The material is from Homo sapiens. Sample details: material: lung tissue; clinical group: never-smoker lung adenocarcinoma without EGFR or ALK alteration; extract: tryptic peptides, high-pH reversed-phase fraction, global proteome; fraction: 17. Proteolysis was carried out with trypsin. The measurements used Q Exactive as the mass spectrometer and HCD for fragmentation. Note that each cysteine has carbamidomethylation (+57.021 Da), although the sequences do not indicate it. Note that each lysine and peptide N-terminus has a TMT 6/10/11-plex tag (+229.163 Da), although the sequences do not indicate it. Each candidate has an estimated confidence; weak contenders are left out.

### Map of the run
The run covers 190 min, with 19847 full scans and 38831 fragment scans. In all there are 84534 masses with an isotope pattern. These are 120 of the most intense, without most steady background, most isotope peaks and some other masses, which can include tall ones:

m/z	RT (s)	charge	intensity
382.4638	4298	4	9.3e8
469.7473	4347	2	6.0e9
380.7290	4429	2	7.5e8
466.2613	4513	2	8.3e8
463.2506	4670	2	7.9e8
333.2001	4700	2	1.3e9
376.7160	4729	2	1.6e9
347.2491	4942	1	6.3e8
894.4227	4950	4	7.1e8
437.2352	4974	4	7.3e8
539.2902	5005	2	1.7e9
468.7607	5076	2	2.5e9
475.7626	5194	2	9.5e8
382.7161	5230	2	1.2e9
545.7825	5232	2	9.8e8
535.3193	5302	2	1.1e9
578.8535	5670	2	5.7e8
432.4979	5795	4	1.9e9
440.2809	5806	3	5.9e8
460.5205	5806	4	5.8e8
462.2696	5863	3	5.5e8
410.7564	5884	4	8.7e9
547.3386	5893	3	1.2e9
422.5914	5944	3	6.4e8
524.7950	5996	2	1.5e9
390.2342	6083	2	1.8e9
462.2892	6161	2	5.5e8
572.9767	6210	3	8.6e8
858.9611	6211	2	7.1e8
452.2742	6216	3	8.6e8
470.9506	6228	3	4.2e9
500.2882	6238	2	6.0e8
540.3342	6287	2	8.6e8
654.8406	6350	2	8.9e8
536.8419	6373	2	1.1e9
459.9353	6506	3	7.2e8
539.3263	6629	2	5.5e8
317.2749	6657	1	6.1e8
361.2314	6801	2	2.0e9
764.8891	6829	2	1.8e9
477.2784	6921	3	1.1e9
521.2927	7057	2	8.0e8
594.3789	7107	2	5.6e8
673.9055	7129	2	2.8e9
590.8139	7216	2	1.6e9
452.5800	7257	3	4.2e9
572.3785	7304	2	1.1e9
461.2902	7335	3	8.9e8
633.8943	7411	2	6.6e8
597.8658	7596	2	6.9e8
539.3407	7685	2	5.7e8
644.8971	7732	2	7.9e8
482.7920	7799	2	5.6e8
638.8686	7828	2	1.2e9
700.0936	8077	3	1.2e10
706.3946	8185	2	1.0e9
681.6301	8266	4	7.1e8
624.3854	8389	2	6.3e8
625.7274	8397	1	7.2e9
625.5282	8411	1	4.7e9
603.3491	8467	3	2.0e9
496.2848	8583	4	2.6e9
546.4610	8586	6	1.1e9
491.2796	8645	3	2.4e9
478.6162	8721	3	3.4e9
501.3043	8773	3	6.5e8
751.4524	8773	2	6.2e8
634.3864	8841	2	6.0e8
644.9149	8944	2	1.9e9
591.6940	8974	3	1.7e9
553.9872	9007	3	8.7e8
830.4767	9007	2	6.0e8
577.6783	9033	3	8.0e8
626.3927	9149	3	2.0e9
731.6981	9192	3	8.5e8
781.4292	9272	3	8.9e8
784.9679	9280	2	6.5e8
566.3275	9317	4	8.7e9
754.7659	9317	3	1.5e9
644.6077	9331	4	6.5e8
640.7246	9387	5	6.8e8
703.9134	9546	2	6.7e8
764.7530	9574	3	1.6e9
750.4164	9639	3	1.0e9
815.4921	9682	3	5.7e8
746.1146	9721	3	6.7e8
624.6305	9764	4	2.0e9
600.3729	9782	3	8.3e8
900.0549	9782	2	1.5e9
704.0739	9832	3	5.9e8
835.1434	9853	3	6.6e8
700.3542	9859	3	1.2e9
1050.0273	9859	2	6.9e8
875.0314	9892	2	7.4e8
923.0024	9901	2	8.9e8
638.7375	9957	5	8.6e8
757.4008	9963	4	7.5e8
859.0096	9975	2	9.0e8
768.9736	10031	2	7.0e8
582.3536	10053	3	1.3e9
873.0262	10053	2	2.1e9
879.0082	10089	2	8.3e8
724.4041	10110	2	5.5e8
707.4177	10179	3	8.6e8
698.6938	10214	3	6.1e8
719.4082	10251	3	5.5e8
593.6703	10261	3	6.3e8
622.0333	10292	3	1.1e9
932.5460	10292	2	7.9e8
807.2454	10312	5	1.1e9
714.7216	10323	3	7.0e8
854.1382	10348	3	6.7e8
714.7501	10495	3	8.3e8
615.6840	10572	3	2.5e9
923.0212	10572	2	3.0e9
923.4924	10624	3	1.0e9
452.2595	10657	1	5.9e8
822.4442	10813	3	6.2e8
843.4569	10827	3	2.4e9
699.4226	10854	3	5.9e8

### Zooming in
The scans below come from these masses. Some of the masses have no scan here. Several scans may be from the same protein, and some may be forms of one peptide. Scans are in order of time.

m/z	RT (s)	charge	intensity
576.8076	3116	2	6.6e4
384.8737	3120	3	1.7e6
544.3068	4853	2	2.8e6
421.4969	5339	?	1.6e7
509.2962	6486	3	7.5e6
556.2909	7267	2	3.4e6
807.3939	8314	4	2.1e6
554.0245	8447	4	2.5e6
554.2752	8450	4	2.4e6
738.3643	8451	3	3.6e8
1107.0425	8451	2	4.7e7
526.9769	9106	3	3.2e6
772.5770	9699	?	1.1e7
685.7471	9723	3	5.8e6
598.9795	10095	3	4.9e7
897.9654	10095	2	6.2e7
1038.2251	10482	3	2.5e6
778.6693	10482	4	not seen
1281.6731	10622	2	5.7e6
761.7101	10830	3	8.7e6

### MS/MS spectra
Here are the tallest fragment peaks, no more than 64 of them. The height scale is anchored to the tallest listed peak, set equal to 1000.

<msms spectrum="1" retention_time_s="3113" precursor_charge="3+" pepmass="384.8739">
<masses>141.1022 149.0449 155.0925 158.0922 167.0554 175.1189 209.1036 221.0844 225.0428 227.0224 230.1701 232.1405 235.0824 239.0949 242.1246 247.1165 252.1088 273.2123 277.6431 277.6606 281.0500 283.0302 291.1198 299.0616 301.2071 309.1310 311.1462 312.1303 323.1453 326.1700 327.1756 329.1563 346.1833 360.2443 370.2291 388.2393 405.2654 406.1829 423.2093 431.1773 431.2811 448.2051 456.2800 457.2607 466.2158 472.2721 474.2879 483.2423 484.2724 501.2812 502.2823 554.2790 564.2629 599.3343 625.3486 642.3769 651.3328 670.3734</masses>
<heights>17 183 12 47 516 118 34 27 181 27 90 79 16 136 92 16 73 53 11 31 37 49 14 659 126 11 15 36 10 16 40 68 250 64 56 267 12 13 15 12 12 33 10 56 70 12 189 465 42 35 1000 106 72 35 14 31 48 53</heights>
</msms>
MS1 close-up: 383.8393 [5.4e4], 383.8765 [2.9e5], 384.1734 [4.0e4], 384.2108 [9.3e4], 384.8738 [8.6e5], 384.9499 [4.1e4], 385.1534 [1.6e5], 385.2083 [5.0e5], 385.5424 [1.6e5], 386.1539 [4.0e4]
Matched peaks:
b3	502.28
y4	483.24
b2	388.24
y3	346.18
a3	474.29
b1	301.21
y1	175.12
y5	554.28
y4^2	242.12
cleaved tag	230.17
y2	232.14
int. HN	252.11
y4-NH3	466.22
y3-NH3	329.16
a2	360.24
b2-H2O	370.23
a1	273.21
b5	670.37
y6	651.33
y1-NH3	158.09
b3-H2O	484.27
b4	599.33
int. AH	209.10
a5	642.38
y6^2	326.17
int. HNG	309.13
y5^2	277.64
int. AHN	323.15
First choice: ASNPAHNGR 99%
From: Mucin-5AC (MUC5AC, P98088)

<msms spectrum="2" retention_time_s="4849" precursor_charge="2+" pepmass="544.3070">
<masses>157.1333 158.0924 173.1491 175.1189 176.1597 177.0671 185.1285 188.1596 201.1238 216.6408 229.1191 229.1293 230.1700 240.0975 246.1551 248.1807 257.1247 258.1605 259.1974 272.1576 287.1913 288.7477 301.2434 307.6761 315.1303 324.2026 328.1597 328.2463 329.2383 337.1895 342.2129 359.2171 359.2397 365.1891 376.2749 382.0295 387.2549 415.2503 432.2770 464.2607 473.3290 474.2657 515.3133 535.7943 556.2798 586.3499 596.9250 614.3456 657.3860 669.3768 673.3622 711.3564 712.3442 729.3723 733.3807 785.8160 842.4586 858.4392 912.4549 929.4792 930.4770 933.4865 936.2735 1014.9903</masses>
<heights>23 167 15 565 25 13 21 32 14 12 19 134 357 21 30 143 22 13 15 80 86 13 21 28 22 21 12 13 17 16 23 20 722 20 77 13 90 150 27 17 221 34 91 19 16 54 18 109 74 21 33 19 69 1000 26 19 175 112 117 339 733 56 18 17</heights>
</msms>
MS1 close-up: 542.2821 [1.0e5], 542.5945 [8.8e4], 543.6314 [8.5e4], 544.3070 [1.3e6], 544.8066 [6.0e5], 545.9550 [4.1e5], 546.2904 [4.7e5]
Matched peaks:
b5	729.37
y3	359.24
y1	175.12
cleaved tag	230.17
b6	842.46
y1-NH3	158.09
b2	415.25
y2-NH3	229.13
b4	614.35
a3	515.31
a2	387.25
b1	287.19
b5-NH3	712.34
a4	586.35
y4	474.27
y6	673.36
y2	246.16
int. LA-CO	157.13
y3-NH3	342.21
int. QQ	257.12
int. QAD	315.13
int. LA	185.13
int. DL	229.12
b5-H2O	711.36
prec-NH3^2	535.79
a1	259.20
int. DL-CO	201.12
int. QQA	328.16
First choice: GQQADLAR 99%
From: Cadherin-related family member 5 (CDHR5, Q9HBB8)

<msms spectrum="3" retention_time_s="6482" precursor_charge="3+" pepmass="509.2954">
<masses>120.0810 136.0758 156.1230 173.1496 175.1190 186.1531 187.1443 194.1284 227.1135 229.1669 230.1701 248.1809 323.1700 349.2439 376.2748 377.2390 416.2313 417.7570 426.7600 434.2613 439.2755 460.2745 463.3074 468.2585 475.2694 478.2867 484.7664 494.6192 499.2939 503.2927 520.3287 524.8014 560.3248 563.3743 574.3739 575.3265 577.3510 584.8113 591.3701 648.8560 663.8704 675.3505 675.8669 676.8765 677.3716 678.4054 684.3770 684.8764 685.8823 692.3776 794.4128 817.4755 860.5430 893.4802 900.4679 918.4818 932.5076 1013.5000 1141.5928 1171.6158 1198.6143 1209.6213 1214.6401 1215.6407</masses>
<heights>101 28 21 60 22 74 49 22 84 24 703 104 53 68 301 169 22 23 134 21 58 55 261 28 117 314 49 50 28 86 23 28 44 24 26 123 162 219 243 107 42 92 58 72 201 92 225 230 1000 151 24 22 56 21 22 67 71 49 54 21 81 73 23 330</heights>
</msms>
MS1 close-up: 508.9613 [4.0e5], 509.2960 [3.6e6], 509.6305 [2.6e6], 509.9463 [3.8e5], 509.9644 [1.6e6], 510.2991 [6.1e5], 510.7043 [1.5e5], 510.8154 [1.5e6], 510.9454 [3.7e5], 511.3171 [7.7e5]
Matched peaks:
cleaved tag	230.17
b2	478.29
y1	376.27
y2	463.31
b3	591.37
b1	377.24
y3	577.35
y4	692.38
y8^2	575.33
b6^2	475.27
Imm-F	120.08
y4-NH3	675.35
b4	678.41
prec-H2O^3	503.29
b6-NH3	932.51
a1	349.24
y6-NH3	918.48
b2-H2O	460.27
y3-NH3	560.32
y6^2	468.26
y7^2	524.80
a3	563.37
b5^2	417.76
y5-NH3^2	416.23
b5-NH3	817.48
First choice: FTISRDNSK 99%
From: Immunoglobulin heavy variable 3-30-3 (IGHV3-30-3, P0DP02) (or a close relative)

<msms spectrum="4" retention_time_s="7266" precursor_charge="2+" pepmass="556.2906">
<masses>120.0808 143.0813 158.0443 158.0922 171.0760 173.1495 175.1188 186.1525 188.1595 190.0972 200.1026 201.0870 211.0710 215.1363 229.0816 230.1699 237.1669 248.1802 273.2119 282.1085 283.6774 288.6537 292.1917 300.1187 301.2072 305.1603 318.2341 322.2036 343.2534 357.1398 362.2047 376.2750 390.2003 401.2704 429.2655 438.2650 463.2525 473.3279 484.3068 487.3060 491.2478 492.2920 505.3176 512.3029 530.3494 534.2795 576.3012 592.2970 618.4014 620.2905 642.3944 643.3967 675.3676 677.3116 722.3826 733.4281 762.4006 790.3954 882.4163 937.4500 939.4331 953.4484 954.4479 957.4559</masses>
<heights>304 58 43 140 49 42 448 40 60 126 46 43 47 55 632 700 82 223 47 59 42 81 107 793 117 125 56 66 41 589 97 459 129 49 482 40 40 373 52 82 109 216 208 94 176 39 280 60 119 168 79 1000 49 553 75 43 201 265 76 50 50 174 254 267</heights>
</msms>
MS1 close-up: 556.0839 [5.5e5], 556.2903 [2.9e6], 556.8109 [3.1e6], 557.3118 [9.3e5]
Matched peaks:
cleaved tag	230.17
b4	677.31
y1	175.12
Imm-F	120.08
b5	790.40
y4	492.29
a5	762.40
b3	620.29
y1-NH3	158.09
b1	390.20
y2-NH3	305.16
b2	491.25
a1	362.20
y6	722.38
a3	592.30
a2	463.25
First choice: CTEGLFR 99%
From: Methyltransferase-like 26 (METTL26, Q96S19)

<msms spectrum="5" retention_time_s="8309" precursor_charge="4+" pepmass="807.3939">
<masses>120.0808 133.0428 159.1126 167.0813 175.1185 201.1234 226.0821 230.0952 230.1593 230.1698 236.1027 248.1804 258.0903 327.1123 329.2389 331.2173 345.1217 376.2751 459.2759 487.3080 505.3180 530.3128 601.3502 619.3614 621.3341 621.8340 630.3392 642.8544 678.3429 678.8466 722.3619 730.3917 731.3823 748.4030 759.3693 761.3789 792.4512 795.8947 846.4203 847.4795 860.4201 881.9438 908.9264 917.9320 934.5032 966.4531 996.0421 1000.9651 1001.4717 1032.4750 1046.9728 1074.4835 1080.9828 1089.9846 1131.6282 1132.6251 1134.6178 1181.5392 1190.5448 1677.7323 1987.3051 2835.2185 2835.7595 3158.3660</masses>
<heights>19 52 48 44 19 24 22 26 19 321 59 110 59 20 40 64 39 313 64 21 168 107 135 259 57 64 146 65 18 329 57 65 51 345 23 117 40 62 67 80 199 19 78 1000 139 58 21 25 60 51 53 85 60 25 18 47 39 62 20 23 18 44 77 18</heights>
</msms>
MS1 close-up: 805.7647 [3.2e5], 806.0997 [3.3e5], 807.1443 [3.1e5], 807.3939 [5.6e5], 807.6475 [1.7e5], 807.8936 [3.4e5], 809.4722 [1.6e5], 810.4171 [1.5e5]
Matched peaks:
b14^2	917.93
y4	748.40
b10^2	678.85
cleaved tag	230.17
y1	376.28
y3	619.36
b13^2	860.42
y2	505.32
y6	934.50
b4	601.35
b5	761.38
b3	530.31
b14-H2O^2	908.93
y4-H2O	730.39
b9^2 13C	621.83
b2	459.28
b1	331.22
b19-NH3^2	1181.54
b12^2	795.89
b17-H2O^2	1080.98
int. CP	258.09
b15^2	966.45
b9^2	621.33
b11^2	722.36
Imm-C(cam)	133.04
y4-NH3	731.38
int. PCS	345.12
y8	1134.62
int. CP-CO	230.10
b17^2	1089.98
int. SL	201.12
y2-H2O	487.31
int. PCS-H2O	327.11
Imm-F	120.08
First choice: TQAACPNIRN[Deamidated]SFEDPCSLSVENEK at M+1 80%; or TQAACPN[Deamidated]IRNSFEDPCSLSVENEK at M+1 10%
From: Mucin-5AC (MUC5AC, P98088)

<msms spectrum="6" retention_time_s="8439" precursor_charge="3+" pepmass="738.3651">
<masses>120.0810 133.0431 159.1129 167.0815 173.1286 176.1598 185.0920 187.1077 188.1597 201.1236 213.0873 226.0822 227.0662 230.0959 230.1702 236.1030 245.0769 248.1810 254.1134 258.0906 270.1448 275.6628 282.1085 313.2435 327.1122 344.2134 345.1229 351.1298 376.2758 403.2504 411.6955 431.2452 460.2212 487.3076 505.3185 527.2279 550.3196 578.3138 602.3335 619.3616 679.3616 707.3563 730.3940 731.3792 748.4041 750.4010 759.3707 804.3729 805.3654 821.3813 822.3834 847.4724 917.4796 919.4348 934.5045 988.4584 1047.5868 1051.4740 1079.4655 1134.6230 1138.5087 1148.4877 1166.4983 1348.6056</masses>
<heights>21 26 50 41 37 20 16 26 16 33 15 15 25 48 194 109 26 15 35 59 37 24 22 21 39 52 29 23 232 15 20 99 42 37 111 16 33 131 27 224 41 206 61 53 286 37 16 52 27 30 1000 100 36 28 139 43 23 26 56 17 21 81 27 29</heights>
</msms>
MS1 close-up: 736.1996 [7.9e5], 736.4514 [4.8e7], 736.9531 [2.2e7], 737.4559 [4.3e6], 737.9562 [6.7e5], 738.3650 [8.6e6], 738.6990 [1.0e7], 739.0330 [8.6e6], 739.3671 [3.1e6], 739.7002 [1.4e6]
Matched peaks:
b5	822.38
y4	748.40
y1	376.28
y3	619.36
b4	707.36
cleaved tag	230.17
y6	934.50
b3	578.31
y2	505.32
y5	847.47
b2	431.25
b8-H2O	1148.49
y4-H2O	730.39
int. PC	258.09
b7	1079.47
y4-NH3	731.38
b5-H2O	804.37
b1	344.21
int. SV-CO	159.11
int. PC-CO	230.10
a4	679.36
int. PCS-H2O	327.11
int. SL-CO	173.13
y2-H2O	487.31
y6-NH3	917.48
int. SL	201.12
a3	550.32
int. PCS	345.12
b10-H2O	1348.61
b6	919.43
b8	1166.50
y3-NH3	602.33
Imm-C(cam)	133.04
a7	1051.47
int. ED	245.08
int. SV	187.11
int. ED-H2O	227.07
y7	1047.59
Imm-F	120.08
a8	1138.51
y8	1134.62
int. DP-CO	185.09
a2	403.25
int. DP	213.09
First choice: NSFEDPCSLSVENEK 99%
From: Mucin-5AC (MUC5AC, P98088)

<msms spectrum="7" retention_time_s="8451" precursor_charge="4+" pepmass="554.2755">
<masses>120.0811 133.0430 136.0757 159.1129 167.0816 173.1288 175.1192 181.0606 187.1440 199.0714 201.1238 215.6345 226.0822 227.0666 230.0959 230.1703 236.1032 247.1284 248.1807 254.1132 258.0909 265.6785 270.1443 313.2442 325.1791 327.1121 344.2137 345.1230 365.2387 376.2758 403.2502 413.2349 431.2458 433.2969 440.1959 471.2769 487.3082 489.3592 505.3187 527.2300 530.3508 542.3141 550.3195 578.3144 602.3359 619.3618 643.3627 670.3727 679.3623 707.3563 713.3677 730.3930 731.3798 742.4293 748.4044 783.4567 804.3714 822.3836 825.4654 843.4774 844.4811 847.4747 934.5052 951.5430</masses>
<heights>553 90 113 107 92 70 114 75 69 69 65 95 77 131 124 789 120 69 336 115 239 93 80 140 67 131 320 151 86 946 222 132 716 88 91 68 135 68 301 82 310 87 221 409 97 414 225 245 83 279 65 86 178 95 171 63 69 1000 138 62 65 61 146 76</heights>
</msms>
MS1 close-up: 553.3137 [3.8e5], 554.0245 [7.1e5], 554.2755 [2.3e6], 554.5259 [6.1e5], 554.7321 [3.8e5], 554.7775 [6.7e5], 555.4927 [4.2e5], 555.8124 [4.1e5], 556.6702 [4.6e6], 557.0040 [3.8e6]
Matched peaks:
b5	822.38
y1	376.28
cleaved tag	230.17
b2	431.25
Imm-F	120.08
y3	619.36
b3	578.31
b1	344.21
y2	505.32
b4	707.36
int. PC	258.09
a2	403.25
a3	550.32
y4-NH3	731.38
y4	748.40
int. PCS	345.12
y6	934.51
y2-H2O	487.31
b2-H2O	413.23
int. PCS-H2O	327.11
int. PC-CO	230.10
y3-NH3	602.34
Imm-C(cam)	133.04
y4-H2O	730.39
a4	679.36
int. SL-CO	173.13
b5-H2O	804.37
int. SL	201.12
y5	847.47
First choice: NSFEDPCSLSVENEK at M+1 99%
From: Mucin-5AC (MUC5AC, P98088)

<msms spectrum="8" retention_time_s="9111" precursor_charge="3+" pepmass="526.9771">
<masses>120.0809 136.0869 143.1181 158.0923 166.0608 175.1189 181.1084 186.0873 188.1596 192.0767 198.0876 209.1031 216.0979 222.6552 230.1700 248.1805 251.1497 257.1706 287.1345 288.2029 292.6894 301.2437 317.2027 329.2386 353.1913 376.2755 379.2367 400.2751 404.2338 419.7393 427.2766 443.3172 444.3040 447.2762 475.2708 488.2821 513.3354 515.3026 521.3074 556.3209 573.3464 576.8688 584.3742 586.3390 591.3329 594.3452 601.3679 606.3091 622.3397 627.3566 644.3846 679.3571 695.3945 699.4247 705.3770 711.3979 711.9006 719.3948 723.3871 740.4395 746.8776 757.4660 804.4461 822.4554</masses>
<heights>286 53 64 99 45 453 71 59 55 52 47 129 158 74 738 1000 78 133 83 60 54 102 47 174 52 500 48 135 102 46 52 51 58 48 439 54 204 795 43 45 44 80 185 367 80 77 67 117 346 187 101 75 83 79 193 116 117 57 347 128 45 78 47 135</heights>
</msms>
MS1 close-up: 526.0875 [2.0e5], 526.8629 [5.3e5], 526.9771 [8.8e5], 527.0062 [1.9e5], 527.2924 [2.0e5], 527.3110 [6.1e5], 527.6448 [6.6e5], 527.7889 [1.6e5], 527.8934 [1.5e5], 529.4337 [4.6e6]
Matched peaks:
cleaved tag	230.17
y1	175.12
b3	475.27
b5	723.39
b4	622.34
Imm-F	120.08
b5-H2O	705.38
y5-NH3	627.36
b6	822.46
y6-NH3	740.44
b2	404.23
y5	644.38
y1-NH3	158.09
a5	695.39
y6	757.47
a4	594.35
y3^2	222.66
y3	444.30
y3-NH3	427.28
a3	447.28
y6^2	379.24
b6-H2O	804.45
b1	317.20
y4-NH3	556.32
y4	573.35
First choice: SSAFTVLAELRR 99%
From: Mucin-5AC (MUC5AC, P98088)

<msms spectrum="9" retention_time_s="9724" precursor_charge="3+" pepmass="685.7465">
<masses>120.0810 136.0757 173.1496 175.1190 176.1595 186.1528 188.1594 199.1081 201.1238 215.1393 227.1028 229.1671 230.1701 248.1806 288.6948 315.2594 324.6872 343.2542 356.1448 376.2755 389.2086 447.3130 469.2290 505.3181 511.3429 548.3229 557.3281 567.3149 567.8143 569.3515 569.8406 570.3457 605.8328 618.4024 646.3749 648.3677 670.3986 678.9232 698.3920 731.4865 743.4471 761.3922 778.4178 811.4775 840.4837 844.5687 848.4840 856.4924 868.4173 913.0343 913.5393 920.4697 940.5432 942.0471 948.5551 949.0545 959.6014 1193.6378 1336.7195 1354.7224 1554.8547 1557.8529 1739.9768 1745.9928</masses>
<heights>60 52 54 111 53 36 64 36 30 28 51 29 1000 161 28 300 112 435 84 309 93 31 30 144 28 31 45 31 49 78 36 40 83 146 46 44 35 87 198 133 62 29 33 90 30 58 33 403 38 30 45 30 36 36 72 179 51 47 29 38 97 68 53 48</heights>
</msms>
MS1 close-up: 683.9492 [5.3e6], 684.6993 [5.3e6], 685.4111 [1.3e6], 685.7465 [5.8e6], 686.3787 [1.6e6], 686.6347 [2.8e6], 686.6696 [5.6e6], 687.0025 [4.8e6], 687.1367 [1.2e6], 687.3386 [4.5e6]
Matched peaks:
cleaved tag	230.17
b1	343.25
y12^2	856.49
y1	376.28
a1	315.26
b4	698.39
y3	618.40
y2	505.32
y4	731.49
b5	811.48
y9^2	678.92
int. PEE	356.14
b8^2	605.83
b3	569.35
y10^2	743.45
y5	844.57
y6	959.60
int. PE	227.10
b8-NH3	1193.64
int. PE-CO	199.11
a4	670.40
b7^2	548.32
int. PEEI	469.23
First choice: LPEEIQRDILLEK at M+1 99%
From: Mannosyl-oligosaccharide 1,2-alpha-mannosidase IA (MAN1A1, P33908)

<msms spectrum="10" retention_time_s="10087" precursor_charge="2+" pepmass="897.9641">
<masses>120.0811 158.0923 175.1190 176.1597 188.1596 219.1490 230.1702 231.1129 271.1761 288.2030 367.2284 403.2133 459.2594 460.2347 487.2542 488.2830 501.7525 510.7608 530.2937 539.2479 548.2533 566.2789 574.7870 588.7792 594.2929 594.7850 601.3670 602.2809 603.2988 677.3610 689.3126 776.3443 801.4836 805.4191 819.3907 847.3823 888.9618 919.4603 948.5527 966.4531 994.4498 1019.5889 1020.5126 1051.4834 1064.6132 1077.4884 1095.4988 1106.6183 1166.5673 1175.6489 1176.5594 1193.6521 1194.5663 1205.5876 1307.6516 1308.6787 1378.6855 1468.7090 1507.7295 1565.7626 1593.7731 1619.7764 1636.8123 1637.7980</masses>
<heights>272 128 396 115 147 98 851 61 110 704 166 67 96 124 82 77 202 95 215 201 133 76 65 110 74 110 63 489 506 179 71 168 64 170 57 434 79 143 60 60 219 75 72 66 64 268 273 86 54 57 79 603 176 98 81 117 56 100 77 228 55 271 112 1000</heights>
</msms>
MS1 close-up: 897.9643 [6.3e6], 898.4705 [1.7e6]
Matched peaks:
cleaved tag	230.17
y2	288.20
y11	1193.65
b3	602.28
b6	847.38
y1	175.12
b8	1095.50
Imm-F	120.08
b8-H2O	1077.49
b7	994.45
b9	1194.57
b5	776.34
y1-NH3	158.09
y12	1308.68
y2-NH3	271.18
y13	1468.71
a2	459.26
y10	1106.62
b2	487.25
b10	1307.65
prec-H2O^2	888.96
b9-H2O	1176.56
y4	488.28
b12	1507.73
y9	1019.59
b4	689.31
y7	801.48
y5	601.37
y8	948.55
a7	966.45
y11-H2O	1175.65
a6	819.39
b11	1378.69
a9	1166.57
First choice: PCDSSAFTVLAELR 99%
From: Mucin-5AC (MUC5AC, P98088)

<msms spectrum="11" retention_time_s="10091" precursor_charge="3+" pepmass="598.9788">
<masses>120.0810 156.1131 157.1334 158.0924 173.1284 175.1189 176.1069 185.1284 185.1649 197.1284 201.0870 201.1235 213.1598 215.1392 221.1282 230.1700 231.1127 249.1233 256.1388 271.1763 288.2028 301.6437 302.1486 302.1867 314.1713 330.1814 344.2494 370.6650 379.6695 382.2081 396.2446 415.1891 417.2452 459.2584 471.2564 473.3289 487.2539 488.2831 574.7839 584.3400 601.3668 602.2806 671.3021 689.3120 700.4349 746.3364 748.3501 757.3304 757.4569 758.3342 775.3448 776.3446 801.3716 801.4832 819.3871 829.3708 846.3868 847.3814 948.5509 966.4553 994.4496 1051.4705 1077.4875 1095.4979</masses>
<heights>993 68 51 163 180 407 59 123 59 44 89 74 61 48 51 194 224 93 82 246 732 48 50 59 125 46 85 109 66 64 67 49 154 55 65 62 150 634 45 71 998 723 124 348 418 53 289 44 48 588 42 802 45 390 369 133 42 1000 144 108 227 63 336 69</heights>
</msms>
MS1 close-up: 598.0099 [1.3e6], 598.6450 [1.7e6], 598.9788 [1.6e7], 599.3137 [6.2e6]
Same neutral mass as scan 10, in a different charge state and at about the same time. Recurring here: that scan's b7, b8, y1, y2, y4, y5, y7 and y8.
Matched peaks:
b6	847.38
y5	601.37
Imm-F	120.08
b5	776.34
y2	288.20
b3	602.28
y4	488.28
b5-H2O	758.33
y6	700.43
y1	175.12
y7	801.48
a6	819.39
b4	689.31
b8-H2O	1077.49
a5	748.35
y2-NH3	271.18
b7	994.45
int. FT-H2O	231.11
cleaved tag	230.17
int. TV-CO	173.13
y1-NH3	158.09
y3	417.25
b2	487.25
y8	948.55
b6-H2O	829.37
int. LAE	314.17
b4-H2O	671.30
int. LA	185.13
a7	966.46
int. FT	249.12
int. AE	201.09
int. TV	201.12
y5-NH3	584.34
b8	1095.50
y4-NH3	471.26
int. VL	213.16
int. VL-CO	185.16
a2	459.26
int. LA-CO	157.13
int. FT-CO	221.13
First choice: PCDSSAFTVLAELR 99%
From: Mucin-5AC (MUC5AC, P98088)

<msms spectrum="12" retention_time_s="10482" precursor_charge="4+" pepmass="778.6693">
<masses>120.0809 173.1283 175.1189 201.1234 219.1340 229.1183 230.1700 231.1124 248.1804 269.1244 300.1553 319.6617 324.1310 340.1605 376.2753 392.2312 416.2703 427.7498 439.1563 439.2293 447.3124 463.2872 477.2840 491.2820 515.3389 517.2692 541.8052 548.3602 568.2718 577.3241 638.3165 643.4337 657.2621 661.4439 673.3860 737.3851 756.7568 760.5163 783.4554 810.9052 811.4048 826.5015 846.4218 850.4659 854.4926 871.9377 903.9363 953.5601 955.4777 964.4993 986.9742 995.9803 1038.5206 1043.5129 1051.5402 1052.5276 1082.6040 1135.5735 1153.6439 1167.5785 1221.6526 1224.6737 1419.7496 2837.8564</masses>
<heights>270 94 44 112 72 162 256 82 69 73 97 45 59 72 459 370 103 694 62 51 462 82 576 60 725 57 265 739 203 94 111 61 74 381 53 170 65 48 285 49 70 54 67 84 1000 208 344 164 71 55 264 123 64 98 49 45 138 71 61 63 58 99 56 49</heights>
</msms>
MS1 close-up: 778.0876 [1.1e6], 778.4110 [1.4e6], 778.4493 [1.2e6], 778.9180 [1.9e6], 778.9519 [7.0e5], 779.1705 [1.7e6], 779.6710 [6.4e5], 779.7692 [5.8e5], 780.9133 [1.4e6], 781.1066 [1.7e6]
Matched peaks:
y3	548.36
y2	447.31
y1	376.28
y4	661.44
b14^2	903.94
Imm-F	120.08
b16-H2O^2	986.97
cleaved tag	230.17
b4	737.39
b16^2	995.98
b3	638.32
b17-H2O^2	1043.51
b5	850.47
a2	463.29
b12^2 13C	811.40
b13^2	846.42
b19-H2O^2	1167.58
int. DHAD	439.16
y4-H2O	643.43
b2	491.28
int. DHA	324.13
b9	1221.65
b11-CH4SO	1419.75
b4-CH4SO	673.39
b7	1051.54
b12^2	810.91
y5	760.52
b17^2	1052.53
First choice: NFM[Oxidation]VINSVAFDHADPSIFTVLTAK 99%
From: Homogentisate 1,2-dioxygenase (HGD, Q93099)

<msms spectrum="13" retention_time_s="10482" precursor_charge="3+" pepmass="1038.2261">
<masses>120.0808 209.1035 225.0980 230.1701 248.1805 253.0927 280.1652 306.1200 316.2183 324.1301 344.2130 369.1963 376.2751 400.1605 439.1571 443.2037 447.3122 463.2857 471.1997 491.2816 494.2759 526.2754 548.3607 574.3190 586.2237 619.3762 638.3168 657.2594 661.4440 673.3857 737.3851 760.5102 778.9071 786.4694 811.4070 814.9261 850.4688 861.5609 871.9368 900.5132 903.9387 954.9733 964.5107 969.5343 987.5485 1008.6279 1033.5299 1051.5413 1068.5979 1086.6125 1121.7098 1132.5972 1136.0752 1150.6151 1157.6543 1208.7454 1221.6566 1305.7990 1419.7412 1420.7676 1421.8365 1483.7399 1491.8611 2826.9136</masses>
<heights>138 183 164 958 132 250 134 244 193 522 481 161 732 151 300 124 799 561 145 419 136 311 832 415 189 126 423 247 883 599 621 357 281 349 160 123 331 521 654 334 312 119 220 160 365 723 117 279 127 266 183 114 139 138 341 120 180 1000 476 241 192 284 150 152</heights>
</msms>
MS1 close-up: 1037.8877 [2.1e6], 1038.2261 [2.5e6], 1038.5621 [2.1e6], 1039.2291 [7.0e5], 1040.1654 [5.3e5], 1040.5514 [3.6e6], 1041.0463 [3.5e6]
Matched peaks:
y10	1305.80
cleaved tag	230.17
y4	661.44
y3	548.36
y2	447.31
y1	376.28
y7	1008.63
b4	737.39
b4-CH4SO	673.39
a2	463.29
int. DHA	324.13
y6	861.56
b1	344.21
b11-CH4SO	1419.74
b3	638.32
b2	491.28
b3-CH4SO	574.32
b7-CH4SO	987.55
y5	760.51
b5-CH4SO	786.47
b9-CH4SO	1157.65
b6-CH4SO	900.51
b5	850.47
b14^2	903.94
int. DHAD	439.16
b11	1483.74
b7	1051.54
b8-CH4SO	1086.61
int. DH	253.09
b6	964.51
a1	316.22
int. HA	209.10
y8	1121.71
b9	1221.66
int. DH-CO	225.10
int. FDH	400.16
y12	1491.86
int. AFDH	471.20
b8	1150.62
Imm-F	120.08
y9	1208.75
b7-H2O	1033.53
b8-H2O	1132.60
First choice: NFM[Oxidation]VINSVAFDHADPSIFTVLTAK at M+1 99%
From: Homogentisate 1,2-dioxygenase (HGD, Q93099)

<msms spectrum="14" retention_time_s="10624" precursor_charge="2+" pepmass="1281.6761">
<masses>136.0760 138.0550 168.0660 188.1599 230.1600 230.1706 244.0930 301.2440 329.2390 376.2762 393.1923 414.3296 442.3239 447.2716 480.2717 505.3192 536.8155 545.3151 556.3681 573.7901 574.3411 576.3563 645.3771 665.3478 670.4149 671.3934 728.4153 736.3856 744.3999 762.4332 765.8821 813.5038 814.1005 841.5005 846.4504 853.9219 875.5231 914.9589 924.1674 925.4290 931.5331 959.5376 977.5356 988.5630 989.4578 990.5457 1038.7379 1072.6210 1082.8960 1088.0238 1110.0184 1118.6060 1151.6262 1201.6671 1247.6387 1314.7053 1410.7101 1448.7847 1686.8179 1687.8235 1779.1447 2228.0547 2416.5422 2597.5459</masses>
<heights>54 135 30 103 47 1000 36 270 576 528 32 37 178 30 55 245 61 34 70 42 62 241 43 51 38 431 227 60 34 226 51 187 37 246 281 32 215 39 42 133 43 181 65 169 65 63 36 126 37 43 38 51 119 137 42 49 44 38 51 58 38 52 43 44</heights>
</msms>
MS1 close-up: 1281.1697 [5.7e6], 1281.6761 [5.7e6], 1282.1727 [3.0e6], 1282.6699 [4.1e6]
Matched peaks:
cleaved tag	230.17
b1	329.24
y1	376.28
b4	671.39
a1	301.24
b6	841.50
y2	505.32
y3	576.36
b5	728.42
y4	762.43
y5	875.52
a6	813.50
b2	442.32
b7	988.56
b8	1151.63
b3	556.37
y6	990.55
b12 13C	1687.82
Imm-Y	136.08
y7	1118.61
b12	1686.82
b9	1314.71
y9	1410.71
y8	1247.64
a2	414.33
int. QD	244.09
First choice: VINDGLFYYEQDLWAEK at M+1 99%
From: La-related protein 1 (LARP1, Q6PKG0)

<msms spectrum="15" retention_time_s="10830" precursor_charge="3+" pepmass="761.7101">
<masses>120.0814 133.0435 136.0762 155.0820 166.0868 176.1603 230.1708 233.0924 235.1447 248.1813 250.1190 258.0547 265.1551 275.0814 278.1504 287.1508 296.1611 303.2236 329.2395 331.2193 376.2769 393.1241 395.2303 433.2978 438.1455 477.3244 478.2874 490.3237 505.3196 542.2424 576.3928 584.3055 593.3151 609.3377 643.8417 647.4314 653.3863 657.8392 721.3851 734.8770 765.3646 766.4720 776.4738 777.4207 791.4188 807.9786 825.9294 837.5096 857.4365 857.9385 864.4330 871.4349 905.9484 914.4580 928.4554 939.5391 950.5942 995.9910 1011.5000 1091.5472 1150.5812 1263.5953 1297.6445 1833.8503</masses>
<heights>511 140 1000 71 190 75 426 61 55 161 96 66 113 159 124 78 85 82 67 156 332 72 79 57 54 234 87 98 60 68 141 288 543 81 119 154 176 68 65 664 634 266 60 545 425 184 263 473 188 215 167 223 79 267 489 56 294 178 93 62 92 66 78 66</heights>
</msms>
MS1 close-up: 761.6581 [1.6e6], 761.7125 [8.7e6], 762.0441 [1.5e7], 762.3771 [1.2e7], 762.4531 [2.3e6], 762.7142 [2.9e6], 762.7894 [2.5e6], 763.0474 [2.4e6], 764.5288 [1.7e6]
Matched peaks:
Imm-Y	136.08
b11^2	734.88
b5	765.36
b3	593.32
Imm-F	120.08
b14^2	928.46
cleaved tag	230.17
b12^2	791.42
b8^2	584.31
b13^2	871.43
y1	166.09
b6	864.43
int. CN	275.08
b1	331.22
Imm-C(cam)	133.04
y2	265.16
b7	1011.50
b8-NH3	1150.58
b2	478.29
a1	303.22
b9-NH3	1297.64
int. PG	155.08
int. PGLCN	542.24
b9^2	657.84
int. CNY	438.15
First choice: TFDGDVFRFPGLCNYVF 99%
From: Mucin-5AC (MUC5AC, P98088) (or a close relative)

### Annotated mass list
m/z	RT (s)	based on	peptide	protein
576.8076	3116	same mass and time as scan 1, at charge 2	ASNPAHNGR	MUC5AC
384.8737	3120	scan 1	ASNPAHNGR	MUC5AC
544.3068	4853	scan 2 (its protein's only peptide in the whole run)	GQQADLAR	CDHR5 (rests on one peptide)
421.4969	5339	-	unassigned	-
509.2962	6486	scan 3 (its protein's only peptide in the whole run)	FTISRDNSK	IGHV3-30-3 (or a close relative) (rests on one peptide)
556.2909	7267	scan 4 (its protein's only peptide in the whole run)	CTEGLFR	METTL26 (rests on one peptide)
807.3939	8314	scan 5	TQAACPNIRN[Deamidated]SFEDPCSLSVENEK at M+1 (uncertain)	MUC5AC
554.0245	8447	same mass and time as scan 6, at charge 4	NSFEDPCSLSVENEK	MUC5AC
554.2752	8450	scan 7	NSFEDPCSLSVENEK at M+1	MUC5AC
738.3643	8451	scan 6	NSFEDPCSLSVENEK	MUC5AC
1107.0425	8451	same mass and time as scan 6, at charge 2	NSFEDPCSLSVENEK	MUC5AC
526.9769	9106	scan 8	SSAFTVLAELRR	MUC5AC
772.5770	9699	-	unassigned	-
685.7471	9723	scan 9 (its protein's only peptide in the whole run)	LPEEIQRDILLEK at M+1	MAN1A1 (rests on one peptide)
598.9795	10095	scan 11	PCDSSAFTVLAELR	MUC5AC
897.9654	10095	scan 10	PCDSSAFTVLAELR	MUC5AC
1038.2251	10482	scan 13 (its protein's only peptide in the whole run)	NFM[Oxidation]VINSVAFDHADPSIFTVLTAK at M+1	HGD (rests on one peptide)
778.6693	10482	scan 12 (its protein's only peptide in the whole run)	NFM[Oxidation]VINSVAFDHADPSIFTVLTAK	HGD (rests on one peptide)
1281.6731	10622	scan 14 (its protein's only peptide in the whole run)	VINDGLFYYEQDLWAEK at M+1	LARP1 (rests on one peptide)
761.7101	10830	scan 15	TFDGDVFRFPGLCNYVF	MUC5AC (or a close relative)

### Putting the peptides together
- Scans 1, 5, 6, 7, 8, 10, 11 and 15: 6 peptides of Mucin-5AC (MUC5AC, P98088). These scans cover residues 71-79, 91-107, 463-477 and 602-625 of its 5654 residues. 1 of the peptides could also come from a close relative.